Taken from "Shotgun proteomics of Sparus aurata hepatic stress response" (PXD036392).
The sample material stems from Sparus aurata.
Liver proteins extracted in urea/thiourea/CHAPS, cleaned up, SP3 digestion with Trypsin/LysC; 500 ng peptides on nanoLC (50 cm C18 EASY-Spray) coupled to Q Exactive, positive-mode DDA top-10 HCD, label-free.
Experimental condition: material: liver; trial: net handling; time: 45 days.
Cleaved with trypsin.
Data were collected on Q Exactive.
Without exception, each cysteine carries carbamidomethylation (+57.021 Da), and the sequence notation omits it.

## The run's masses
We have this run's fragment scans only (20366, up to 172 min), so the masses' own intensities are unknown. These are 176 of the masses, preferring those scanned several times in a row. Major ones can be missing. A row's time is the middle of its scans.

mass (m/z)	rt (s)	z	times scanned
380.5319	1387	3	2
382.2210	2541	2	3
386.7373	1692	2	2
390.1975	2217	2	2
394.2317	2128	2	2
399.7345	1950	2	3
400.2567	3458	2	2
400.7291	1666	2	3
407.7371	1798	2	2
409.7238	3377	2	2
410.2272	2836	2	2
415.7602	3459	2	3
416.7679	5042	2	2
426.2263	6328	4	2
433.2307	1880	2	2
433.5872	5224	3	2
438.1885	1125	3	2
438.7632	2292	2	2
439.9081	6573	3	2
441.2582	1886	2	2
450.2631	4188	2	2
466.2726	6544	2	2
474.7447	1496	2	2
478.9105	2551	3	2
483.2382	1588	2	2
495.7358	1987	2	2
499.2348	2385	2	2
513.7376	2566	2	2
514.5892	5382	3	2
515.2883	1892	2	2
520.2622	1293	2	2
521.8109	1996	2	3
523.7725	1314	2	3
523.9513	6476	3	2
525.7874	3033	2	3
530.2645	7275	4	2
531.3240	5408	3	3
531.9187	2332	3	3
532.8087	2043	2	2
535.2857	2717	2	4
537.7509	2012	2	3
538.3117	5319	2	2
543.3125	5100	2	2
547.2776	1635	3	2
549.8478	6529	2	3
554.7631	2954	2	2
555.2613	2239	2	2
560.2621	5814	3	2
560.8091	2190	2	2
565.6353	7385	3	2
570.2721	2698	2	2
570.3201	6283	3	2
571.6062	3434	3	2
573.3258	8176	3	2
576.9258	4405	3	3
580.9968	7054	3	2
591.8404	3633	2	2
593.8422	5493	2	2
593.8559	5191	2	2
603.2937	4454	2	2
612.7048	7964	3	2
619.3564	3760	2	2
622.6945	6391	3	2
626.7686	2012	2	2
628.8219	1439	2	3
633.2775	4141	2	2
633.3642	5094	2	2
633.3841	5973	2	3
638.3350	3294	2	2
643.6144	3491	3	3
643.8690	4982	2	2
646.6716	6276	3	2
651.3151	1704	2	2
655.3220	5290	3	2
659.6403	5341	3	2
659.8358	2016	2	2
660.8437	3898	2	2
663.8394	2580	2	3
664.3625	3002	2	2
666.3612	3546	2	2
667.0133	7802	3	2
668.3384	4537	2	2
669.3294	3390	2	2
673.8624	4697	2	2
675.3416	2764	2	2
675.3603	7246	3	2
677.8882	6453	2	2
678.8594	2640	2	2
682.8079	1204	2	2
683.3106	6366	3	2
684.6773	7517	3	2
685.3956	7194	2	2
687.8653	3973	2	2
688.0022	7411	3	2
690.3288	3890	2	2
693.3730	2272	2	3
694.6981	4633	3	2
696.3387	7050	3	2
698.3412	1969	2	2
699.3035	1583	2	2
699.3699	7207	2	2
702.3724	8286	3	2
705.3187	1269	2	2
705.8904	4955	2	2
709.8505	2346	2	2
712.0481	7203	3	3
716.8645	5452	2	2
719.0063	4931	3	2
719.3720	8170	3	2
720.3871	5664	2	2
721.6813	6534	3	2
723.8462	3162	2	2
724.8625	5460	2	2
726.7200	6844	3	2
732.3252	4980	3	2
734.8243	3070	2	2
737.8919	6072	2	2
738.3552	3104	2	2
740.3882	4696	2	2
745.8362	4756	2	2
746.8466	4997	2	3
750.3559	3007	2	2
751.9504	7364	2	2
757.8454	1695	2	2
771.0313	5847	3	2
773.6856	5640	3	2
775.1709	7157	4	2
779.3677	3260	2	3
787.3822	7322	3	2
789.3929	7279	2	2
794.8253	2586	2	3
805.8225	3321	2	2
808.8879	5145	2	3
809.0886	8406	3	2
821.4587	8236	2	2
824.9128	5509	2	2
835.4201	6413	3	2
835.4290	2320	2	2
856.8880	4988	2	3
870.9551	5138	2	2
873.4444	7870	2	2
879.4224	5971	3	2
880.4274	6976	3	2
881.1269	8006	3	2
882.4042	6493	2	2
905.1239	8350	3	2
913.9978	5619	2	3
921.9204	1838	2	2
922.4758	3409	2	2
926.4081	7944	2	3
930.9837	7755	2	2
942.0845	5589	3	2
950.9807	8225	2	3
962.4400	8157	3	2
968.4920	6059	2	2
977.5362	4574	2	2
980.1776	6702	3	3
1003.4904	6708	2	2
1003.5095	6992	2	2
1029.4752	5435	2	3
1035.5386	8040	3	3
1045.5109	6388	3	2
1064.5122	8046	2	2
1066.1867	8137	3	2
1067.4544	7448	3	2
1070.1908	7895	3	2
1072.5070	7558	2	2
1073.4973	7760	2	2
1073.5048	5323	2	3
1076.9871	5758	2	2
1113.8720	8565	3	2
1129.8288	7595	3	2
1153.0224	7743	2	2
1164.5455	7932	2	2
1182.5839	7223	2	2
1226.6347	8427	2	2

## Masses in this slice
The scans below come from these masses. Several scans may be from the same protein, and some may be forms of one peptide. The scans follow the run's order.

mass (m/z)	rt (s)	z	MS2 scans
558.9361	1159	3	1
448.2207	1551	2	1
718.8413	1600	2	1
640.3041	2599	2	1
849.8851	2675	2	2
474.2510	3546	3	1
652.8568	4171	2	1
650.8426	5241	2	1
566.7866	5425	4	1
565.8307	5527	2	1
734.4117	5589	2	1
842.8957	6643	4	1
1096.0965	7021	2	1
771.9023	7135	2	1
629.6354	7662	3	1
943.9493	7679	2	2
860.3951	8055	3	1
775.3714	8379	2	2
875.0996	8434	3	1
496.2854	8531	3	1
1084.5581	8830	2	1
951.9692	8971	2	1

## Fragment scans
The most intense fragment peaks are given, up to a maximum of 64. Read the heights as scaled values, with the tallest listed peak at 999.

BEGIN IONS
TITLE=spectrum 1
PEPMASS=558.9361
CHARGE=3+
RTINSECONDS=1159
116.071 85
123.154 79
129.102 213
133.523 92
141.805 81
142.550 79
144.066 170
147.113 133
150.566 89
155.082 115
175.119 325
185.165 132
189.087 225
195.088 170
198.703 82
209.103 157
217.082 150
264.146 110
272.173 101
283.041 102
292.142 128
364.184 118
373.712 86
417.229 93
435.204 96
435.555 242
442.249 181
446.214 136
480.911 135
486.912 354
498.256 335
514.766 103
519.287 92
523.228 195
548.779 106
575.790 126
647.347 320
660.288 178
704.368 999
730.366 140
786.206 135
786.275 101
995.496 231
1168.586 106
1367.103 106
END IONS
Candidate peptides:
1) DTPGHATPGHGGATGSVR [90%]
Fragment ions: y1 at 175.119, y5 at 519.287, y7 at 647.347, y8 at 704.368, y11 at 995.496, y11++ at 498.256, y12++ at 548.779, y16+++ at 486.912, b2 at 217.082, a2 at 189.087, int PGH at 292.142

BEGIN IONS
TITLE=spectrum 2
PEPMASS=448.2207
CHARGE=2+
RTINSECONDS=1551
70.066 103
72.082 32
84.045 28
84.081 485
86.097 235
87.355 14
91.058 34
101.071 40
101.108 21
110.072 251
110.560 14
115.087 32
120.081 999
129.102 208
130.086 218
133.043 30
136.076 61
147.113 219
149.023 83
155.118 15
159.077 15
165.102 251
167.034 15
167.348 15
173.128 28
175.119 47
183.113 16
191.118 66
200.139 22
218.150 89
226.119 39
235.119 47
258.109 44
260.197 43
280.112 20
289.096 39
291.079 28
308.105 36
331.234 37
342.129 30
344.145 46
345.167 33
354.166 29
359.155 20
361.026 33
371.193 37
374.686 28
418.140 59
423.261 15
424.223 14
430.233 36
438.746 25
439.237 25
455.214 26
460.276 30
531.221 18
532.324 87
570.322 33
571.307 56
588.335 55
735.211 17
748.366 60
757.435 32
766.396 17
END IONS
Candidate peptides:
1) FCQELAK [99%]
Fragment ions: y1 at 147.113, y2 at 218.150, y3 at 331.234, y4 at 460.276, y5 at 588.335, y6 at 748.366, y6++ at 374.686, b2 at 308.105, y1-H2O at 129.102, y1-NH3 at 130.086, y2-H2O at 200.139, y5-H2O at 570.322, y5-NH3 at 571.307, a2 at 280.112, int QE at 258.109, int CQ at 289.096, int QEL at 371.193, int CQE at 418.140, int CQEL at 531.221, imm(E-H2O) at 84.045, imm(K-NH3) at 84.081, imm(L/I) at 86.097, imm(Q) at 101.071, imm(K) at 101.108, imm(F) at 120.081, imm(C(cam)) at 133.043

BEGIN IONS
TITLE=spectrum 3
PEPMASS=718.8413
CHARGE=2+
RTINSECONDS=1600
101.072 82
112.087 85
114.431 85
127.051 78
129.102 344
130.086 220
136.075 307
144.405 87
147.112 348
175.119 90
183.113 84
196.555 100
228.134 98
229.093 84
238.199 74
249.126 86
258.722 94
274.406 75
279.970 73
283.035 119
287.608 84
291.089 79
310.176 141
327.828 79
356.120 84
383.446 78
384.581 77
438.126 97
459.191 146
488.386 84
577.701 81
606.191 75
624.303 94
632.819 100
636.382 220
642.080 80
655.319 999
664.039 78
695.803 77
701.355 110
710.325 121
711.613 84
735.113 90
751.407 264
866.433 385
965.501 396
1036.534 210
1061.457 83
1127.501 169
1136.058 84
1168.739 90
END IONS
Candidate peptides:
1) GDNNAVDDRGLYK [99%]
Fragment ions: y1 at 147.112, y2 at 310.176, y5 at 636.382, y6 at 751.407, y7 at 866.433, y8 at 965.501, y9 at 1036.534, y11++ at 632.819, b11 at 1127.501, y1-H2O at 129.102, y1-NH3 at 130.086, y11-NH3++ at 624.303, parent-NH3++ at 710.325, imm(R-NH3) at 112.087, imm(Y) at 136.075

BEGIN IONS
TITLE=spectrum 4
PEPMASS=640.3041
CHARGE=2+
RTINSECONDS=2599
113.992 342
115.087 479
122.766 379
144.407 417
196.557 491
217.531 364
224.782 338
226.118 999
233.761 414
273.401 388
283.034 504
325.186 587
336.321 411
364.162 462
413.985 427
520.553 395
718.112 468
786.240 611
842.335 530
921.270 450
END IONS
Candidate peptides:
1) PQVIADYECGK [65%]
Fragment ions: y3 at 364.162, y7 at 842.335, b2 at 226.118, b3 at 325.186

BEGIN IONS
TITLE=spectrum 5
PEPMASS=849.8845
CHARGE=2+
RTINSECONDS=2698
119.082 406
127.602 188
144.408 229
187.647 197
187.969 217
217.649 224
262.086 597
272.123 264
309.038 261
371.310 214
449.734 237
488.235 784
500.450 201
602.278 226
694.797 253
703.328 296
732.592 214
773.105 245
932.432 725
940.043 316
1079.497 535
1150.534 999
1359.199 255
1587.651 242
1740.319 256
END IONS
Candidate peptides:
1) TCTSVAFTQTNPEDK [99%]
Fragment ions: y4 at 488.235, y5 at 602.278, y6 at 703.328, y8 at 932.432, y9 at 1079.497, y10 at 1150.534, b2 at 262.086

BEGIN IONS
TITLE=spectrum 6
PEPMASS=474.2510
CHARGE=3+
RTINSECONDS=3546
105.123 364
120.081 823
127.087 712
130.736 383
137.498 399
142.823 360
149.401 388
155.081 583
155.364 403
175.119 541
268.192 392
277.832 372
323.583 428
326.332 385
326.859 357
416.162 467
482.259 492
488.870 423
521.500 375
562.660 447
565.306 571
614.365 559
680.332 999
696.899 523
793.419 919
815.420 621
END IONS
Candidate peptides: unidentified

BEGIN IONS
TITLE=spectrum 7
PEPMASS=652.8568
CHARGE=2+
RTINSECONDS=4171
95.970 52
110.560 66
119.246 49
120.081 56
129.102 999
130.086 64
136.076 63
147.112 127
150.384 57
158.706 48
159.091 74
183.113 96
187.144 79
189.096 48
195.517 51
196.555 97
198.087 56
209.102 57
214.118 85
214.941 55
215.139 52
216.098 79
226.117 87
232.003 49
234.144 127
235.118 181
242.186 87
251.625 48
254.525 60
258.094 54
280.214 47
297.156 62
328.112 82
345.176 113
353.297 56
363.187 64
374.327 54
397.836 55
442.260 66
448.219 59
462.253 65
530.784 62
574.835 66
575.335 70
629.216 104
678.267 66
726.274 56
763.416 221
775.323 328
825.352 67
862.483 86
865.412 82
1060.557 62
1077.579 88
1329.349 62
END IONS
Candidate peptides:
1) AGVNTVTSLVESK [99%]
Fragment ions: y1 at 147.112, y2 at 234.144, y3 at 363.187, y4 at 462.253, y5 at 575.335, y7 at 763.416, y8 at 862.483, y10 at 1077.579, y1-H2O at 129.102, y1-NH3 at 130.086, y3-H2O at 345.176, y10-NH3 at 1060.557, y10-NH3++ at 530.784

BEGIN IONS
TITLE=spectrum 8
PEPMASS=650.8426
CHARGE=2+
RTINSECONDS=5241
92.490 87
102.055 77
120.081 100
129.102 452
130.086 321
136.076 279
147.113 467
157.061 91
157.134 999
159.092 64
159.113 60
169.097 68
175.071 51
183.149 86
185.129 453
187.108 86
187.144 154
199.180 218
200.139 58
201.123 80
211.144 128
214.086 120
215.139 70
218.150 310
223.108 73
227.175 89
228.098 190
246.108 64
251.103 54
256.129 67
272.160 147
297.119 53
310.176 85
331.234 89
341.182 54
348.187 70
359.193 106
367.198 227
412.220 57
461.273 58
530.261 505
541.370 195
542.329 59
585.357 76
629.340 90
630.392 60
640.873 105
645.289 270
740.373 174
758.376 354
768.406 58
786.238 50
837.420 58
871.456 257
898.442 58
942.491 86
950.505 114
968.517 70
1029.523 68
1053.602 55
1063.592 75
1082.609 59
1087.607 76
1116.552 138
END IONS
Candidate peptides:
1) ALSSALIDYGYK [99%]
Fragment ions: y1 at 147.113, y2 at 310.176, y3 at 367.198, y4 at 530.261, y5 at 645.289, y6 at 758.376, y7 at 871.456, y8 at 942.491, y9 at 1029.523, y10 at 1116.552, b2 at 185.129, b3 at 272.160, b4 at 359.193, y1-H2O at 129.102, y1-NH3 at 130.086, b4-H2O at 341.182, b5-H2O at 412.220, a2 at 157.134, int SS-H2O at 157.061, int SS at 175.071, int LI-CO at 199.180, int LS at 201.123, int LI at 227.175, int SSA-H2O at 228.098, int SSA at 246.108, imm(Y) at 136.076

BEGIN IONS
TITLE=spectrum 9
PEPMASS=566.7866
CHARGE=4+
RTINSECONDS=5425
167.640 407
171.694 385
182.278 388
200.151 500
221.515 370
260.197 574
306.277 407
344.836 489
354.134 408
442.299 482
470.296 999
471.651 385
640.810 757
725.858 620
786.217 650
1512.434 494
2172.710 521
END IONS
Candidate peptides:
1) KLDLPSCAVDAASERDFELK [60%]
Fragment ions: y2 at 260.197, y11++ at 640.810, y13++ at 725.858, b4 at 470.296, a4 at 442.299

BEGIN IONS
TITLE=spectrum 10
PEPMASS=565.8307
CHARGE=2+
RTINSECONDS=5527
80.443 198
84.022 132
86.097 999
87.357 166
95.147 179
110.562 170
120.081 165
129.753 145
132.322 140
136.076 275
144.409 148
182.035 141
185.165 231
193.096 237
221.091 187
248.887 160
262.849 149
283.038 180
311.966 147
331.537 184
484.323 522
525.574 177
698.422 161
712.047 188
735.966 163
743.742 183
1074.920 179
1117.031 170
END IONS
Candidate peptides:
1) GYIVVDPVLR [90%]
Fragment ions: y4 at 484.323, y6 at 698.422, b2 at 221.091, a2 at 193.096, imm(L/I) at 86.097, imm(Y) at 136.076

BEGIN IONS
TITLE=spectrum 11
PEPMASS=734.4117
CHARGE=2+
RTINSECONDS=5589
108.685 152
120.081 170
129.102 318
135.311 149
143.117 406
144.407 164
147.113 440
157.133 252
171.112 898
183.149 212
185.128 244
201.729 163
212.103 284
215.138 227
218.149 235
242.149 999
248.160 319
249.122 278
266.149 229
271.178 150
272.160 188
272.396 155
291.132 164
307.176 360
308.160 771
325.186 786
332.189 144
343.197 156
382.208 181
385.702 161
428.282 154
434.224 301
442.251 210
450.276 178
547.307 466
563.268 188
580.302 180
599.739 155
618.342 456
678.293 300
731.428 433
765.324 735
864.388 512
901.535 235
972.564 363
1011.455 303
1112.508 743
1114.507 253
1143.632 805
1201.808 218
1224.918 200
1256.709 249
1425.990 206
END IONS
Candidate peptides:
1) NPIGNAGLLAGEITK [99%]
Fragment ions: y1 at 147.113, y2 at 248.160, y5 at 547.307, y6 at 618.342, y7 at 731.428, y9 at 901.535, y10 at 972.564, y12 at 1143.632, y13 at 1256.709, b2 at 212.103, b3 at 325.186, b4 at 382.208, y1-H2O at 129.102, b3-H2O at 307.176, b3-NH3 at 308.160
Probably mixed in: GLAITFVSDETDAK, 2+, precursor 733.87. Ions: b2 at 171.112, y2 at 218.149, b3 at 242.149, y4 at 434.224, y5 at 563.268, y6 at 678.293, y7 at 765.324, y8 at 864.388, y9 at 1011.455, y10 at 1112.508

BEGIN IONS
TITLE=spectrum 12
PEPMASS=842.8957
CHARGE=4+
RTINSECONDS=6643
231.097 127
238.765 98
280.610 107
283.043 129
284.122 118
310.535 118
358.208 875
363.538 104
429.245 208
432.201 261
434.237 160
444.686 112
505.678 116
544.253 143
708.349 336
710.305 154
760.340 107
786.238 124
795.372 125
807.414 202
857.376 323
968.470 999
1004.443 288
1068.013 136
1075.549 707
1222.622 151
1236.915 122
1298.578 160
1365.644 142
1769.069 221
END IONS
Candidate peptides:
1) LDHNTEFFTEAQPFNGRPNSMQVYIPCR [90%]
Fragment ions: y3 at 432.201, y5 at 708.349, y6 at 807.414, y16++ at 968.470, y18++ at 1068.013, b6 at 710.305, b7 at 857.376, b8 at 1004.443, int TE at 231.097

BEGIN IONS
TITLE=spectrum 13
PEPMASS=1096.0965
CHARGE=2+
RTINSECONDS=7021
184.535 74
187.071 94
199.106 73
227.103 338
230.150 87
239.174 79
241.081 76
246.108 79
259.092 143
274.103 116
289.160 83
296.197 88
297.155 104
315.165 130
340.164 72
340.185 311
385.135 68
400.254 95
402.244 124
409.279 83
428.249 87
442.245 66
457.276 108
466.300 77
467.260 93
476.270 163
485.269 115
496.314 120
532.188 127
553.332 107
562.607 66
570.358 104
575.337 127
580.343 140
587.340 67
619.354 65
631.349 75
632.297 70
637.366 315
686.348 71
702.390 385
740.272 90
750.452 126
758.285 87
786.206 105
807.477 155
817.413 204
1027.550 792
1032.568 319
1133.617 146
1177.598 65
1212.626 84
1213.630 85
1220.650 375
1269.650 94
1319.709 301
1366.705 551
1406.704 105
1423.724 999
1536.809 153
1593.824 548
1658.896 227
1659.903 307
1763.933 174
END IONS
Candidate peptides:
1) GLSGIGLGLGPGGQPIDATQLNR [99%]
Fragment ions: y2 at 289.160, y3 at 402.244, y5 at 631.349, y6 at 702.390, y7 at 817.413, y9 at 1027.550, y11 at 1212.626, y12 at 1269.650, y13 at 1366.705, y14 at 1423.724, y15 at 1536.809, y16 at 1593.824, y18 at 1763.933, b4 at 315.165, b5 at 428.249, b6 at 485.269, y14-NH3 at 1406.704, b4-H2O at 297.155, b6-H2O at 467.260, b7-H2O at 580.343, b8-H2O at 637.366, b9-H2O at 750.452, b10-H2O at 807.477, a3 at 230.150, a5 at 400.254, a6 at 457.276, int DA at 187.071, y11 iso1 at 1213.630
Probably mixed in: SGEEEPEIVSTPNFVVEVTK, 2+, precursor 1095.55. Ions: b3 at 274.103, y4 at 476.270, b5 at 532.188, y5 at 575.337, b7 at 758.285, y9 at 1032.568, y10 at 1133.617, y11 at 1220.650, y12 at 1319.709, y15 at 1658.896

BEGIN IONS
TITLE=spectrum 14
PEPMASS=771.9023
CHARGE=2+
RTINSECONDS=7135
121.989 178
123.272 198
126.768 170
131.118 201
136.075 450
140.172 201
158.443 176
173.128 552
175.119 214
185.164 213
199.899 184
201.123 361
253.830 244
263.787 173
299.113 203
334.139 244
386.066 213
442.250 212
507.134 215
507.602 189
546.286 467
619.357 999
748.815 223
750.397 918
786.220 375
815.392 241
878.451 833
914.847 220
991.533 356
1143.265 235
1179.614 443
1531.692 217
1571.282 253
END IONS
Candidate peptides:
1) SLYSTLQMPALYR [99%]
Fragment ions: y1 at 175.119, y5 at 619.357, y6 at 750.397, y7 at 878.451, y8 at 991.533, y10 at 1179.614, b2 at 201.123, a2 at 173.128, imm(Y) at 136.075

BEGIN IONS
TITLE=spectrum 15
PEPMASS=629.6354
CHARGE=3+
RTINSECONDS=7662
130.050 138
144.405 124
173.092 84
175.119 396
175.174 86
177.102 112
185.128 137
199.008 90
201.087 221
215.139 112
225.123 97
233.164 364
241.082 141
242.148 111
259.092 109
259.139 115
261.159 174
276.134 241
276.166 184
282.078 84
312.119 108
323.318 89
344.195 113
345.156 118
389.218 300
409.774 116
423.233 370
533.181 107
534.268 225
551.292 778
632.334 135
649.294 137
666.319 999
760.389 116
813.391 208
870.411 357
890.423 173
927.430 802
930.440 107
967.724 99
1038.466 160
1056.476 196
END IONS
Candidate peptides:
1) LFQLEEAEGGFDQFTR [99%]
Fragment ions: y1 at 175.119, y2 at 276.166, y3 at 423.233, y4 at 551.292, y5 at 666.319, y6 at 813.391, y7 at 870.411, y8 at 927.430, y9 at 1056.476, b2 at 261.159, b3 at 389.218, b6 at 760.389, y2-NH3 at 259.139, y4-NH3 at 534.268, y5-NH3 at 649.294, y9-H2O at 1038.466, a2 at 233.164, int EA-CO at 173.092, int EA at 201.087, int EE-H2O at 241.082, int QL at 242.148, int EE at 259.092, int FQ at 276.134

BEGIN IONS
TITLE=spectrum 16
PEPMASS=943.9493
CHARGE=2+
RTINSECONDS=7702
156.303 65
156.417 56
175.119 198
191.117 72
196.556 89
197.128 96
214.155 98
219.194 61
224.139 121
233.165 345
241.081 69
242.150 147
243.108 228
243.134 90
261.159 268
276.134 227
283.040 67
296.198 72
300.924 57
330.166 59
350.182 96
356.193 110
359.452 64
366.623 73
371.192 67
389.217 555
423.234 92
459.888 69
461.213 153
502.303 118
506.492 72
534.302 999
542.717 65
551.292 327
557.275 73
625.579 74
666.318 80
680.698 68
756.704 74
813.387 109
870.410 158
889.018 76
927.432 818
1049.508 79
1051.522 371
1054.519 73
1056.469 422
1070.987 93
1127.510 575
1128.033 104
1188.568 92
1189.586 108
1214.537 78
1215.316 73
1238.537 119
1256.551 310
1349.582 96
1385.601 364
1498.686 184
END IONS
The same neutral mass as scan 15, in a different charge state. Recurring here: scan 15's y1, y3, y4, y5, y6, y7, y8 and y9.
Candidate peptides:
1) LFQLEEAEGGFDQFTR [99%]
Fragment ions: y1 at 175.119, y3 at 423.234, y4 at 551.292, y5 at 666.318, y6 at 813.387, y7 at 870.410, y8 at 927.432, y9 at 1056.469, y10 at 1127.510, y11 at 1256.551, y12 at 1385.601, y13 at 1498.686, b2 at 261.159, b3 at 389.217, b4 at 502.303, y11-H2O at 1238.537, a2 at 233.165, int QL-CO at 214.155, int QL at 242.150, int LE at 243.134, int FQ at 276.134, int QLE at 371.192

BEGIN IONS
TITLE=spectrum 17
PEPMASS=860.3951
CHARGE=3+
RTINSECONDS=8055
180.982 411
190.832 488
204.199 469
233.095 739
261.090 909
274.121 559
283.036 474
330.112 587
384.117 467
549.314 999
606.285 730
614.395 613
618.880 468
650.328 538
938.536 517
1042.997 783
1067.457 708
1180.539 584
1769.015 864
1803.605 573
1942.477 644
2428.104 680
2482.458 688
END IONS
Candidate peptides:
1) MESFPIEEHWIIECNDGVFAR [90%]
Fragment ions: y5 at 549.314, y9 at 1067.457, y10 at 1180.539, y17++ at 1042.997, b2 at 261.090, b3-H2O at 330.112, a2 at 233.095, int PIEEH at 606.285

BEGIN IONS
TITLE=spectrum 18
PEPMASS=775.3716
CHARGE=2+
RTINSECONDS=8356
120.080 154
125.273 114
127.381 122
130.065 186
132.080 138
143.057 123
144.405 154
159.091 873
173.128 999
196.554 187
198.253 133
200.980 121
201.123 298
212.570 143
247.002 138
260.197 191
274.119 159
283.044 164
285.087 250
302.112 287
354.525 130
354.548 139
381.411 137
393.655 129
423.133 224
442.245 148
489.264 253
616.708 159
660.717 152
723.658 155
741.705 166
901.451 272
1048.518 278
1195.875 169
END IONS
Candidate peptides:
1) SWNVDLSVCDLNK [40%]
2) TVWDWELMNDIK [20%]
Fragment ions, assuming the first: y4 at 489.264, b2 at 274.119, b8 at 901.451, imm(W) at 159.091

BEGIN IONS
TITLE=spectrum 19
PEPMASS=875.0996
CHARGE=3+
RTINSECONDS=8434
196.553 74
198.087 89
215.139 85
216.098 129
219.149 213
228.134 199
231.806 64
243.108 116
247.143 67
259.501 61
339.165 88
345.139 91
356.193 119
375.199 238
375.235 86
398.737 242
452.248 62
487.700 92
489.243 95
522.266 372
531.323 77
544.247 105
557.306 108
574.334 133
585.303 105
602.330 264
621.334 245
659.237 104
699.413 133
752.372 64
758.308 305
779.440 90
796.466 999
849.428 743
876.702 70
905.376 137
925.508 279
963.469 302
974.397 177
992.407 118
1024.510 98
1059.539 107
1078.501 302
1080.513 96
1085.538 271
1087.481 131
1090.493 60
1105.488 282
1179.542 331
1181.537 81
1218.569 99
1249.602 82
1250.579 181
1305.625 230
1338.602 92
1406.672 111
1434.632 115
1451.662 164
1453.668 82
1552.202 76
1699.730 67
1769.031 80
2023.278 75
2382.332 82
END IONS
Candidate peptides:
1) FVQNIINTEINSATDNPMVFAER [99%]
Fragment ions: y4 at 522.266, y5 at 621.334, y6 at 752.372, y7 at 849.428, y8 at 963.469, y9 at 1078.501, y10 at 1179.542, y11 at 1250.579, y13 at 1451.662, b2 at 247.143, b3 at 375.199, b4 at 489.243, b5 at 602.330, b9 at 1059.539, y13-NH3 at 1434.632, b5-NH3 at 585.303, a2 at 219.149, a5 at 574.334, int NTE at 345.139, int QNI at 356.193

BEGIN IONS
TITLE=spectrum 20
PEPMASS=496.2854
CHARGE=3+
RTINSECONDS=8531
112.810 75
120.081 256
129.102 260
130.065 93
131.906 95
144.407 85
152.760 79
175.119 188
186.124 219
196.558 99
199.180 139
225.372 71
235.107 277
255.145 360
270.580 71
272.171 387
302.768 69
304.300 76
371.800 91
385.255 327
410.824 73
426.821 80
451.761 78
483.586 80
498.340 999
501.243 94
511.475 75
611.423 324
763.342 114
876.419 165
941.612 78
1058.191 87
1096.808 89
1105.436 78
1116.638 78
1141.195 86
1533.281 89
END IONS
Candidate peptides:
1) DFGKWELILLPR [99%]
Fragment ions: y1 at 175.119, y2 at 272.171, y3 at 385.255, y4 at 498.340, y5 at 611.423, b6 at 763.342, b7 at 876.419, y2-NH3 at 255.145, a2 at 235.107, int GK at 186.124, int GKWE at 501.243, imm(F) at 120.081

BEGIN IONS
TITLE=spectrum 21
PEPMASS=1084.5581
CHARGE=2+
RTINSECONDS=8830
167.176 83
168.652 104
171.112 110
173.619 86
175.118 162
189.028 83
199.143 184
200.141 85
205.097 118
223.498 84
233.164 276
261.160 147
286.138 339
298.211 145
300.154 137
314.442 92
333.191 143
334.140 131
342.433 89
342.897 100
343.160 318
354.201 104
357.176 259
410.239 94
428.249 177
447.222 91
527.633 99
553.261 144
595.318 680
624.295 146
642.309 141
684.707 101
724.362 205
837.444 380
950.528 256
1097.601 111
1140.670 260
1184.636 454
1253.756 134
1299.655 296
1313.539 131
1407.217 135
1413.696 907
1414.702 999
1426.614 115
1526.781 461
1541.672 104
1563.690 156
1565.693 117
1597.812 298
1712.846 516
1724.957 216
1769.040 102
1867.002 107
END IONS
Candidate peptides:
1) DGIGLDAINDSFLLEGSIYR [90%]
Fragment ions: y1 at 175.118, y5 at 595.318, y6 at 724.362, y7 at 837.444, y8 at 950.528, y9 at 1097.601, y10 at 1184.636, y11 at 1299.655, y12 at 1413.696, y13 at 1526.781, y14 at 1597.812, y15 at 1712.846, b3 at 286.138, b4 at 343.160, b7 at 642.309, b6-H2O at 553.261, b7-H2O at 624.295, int GI at 171.112, int FL-CO at 233.164, int FL at 261.160, int LDA at 300.154, int GLDA at 357.176, y12 iso1 at 1414.702

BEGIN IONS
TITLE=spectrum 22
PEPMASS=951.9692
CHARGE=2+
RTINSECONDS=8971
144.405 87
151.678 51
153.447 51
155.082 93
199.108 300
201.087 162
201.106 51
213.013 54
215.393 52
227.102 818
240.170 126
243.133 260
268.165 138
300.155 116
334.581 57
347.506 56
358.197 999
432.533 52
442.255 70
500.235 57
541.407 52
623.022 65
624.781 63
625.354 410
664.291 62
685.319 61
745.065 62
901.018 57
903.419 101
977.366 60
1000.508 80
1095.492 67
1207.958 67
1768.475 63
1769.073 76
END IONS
Candidate peptides:
1) AEVEAFAGQFPMPGLPEL [90%]
Fragment ions: y3 at 358.197, y6 at 625.354, y9 at 1000.508, b2 at 201.087, b3 at 300.155, b5 at 500.235, b9 at 903.419, y2-H2O at 243.133, int PG at 155.082, int PE-CO at 199.108, int PE at 227.102, int PGL at 268.165

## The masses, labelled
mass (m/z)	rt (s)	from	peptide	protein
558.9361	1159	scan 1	DTPGHATPGHGGATGSVR	SF3B1
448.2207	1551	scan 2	FCQELAK	UPB1
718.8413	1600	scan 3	GDNNAVDDRGLYK	SEC11A
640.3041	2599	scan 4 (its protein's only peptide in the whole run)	PQVIADYECGK (uncertain)	EDF1, if the peptide is right (rests on one peptide)
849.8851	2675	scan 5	TCTSVAFTQTNPEDK	RPL7A
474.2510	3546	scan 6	unknown	-
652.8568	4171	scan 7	AGVNTVTSLVESK	RPL7A
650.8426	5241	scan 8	ALSSALIDYGYK	SHMT1
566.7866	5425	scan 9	KLDLPSCAVDAASERDFELK (uncertain)	UPB1, if the peptide is right
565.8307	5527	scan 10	GYIVVDPVLR	AGL
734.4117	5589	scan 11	NPIGNAGLLAGEITK	ACADVL
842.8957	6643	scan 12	LDHNTEFFTEAQPFNGRPNSMQVYIPCR	GBE1
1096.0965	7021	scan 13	GLSGIGLGLGPGGQPIDATQLNR	HNRNPM
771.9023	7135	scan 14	SLYSTLQMPALYR	FDPS
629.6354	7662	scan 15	LFQLEEAEGGFDQFTR	GBE1
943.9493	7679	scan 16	LFQLEEAEGGFDQFTR	GBE1
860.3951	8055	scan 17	MESFPIEEHWIIECNDGVFAR	GAMT
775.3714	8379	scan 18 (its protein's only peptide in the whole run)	SWNVDLSVCDLNK (only a guess)	MAP1A, if the peptide is right (rests on one peptide)
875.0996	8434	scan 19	FVQNIINTEINSATDNPMVFAER	HAL
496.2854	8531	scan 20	DFGKWELILLPR	GBE1
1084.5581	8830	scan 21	DGIGLDAINDSFLLEGSIYR	FDPS
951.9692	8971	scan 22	AEVEAFAGQFPMPGLPEL	SHMT1

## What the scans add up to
- Scans 5 and 7: 2 peptides of 60S ribosomal protein L7a (RPL7A, A0A671W8S7). These scans cover residues 138-150 and 198-212 of its 266 residues.
- Scans 8 and 22: 2 peptides of Serine hydroxymethyltransferase (SHMT1, A0A671WIA5). These scans cover residues 338-349 and 468-485 of its 485 residues.
- Scans 12, 15, 16 and 20: 3 peptides of 1,4-alpha-glucan branching enzyme (GBE1, A0A671V463). These scans cover residues 41-56, 103-114 and 648-675 of its 689 residues.
- Scans 14 and 21: 2 peptides of Farnesyl pyrophosphate synthase (FDPS, A0A671WL43). These scans cover residues 151-170 and 332-344 of its 382 residues.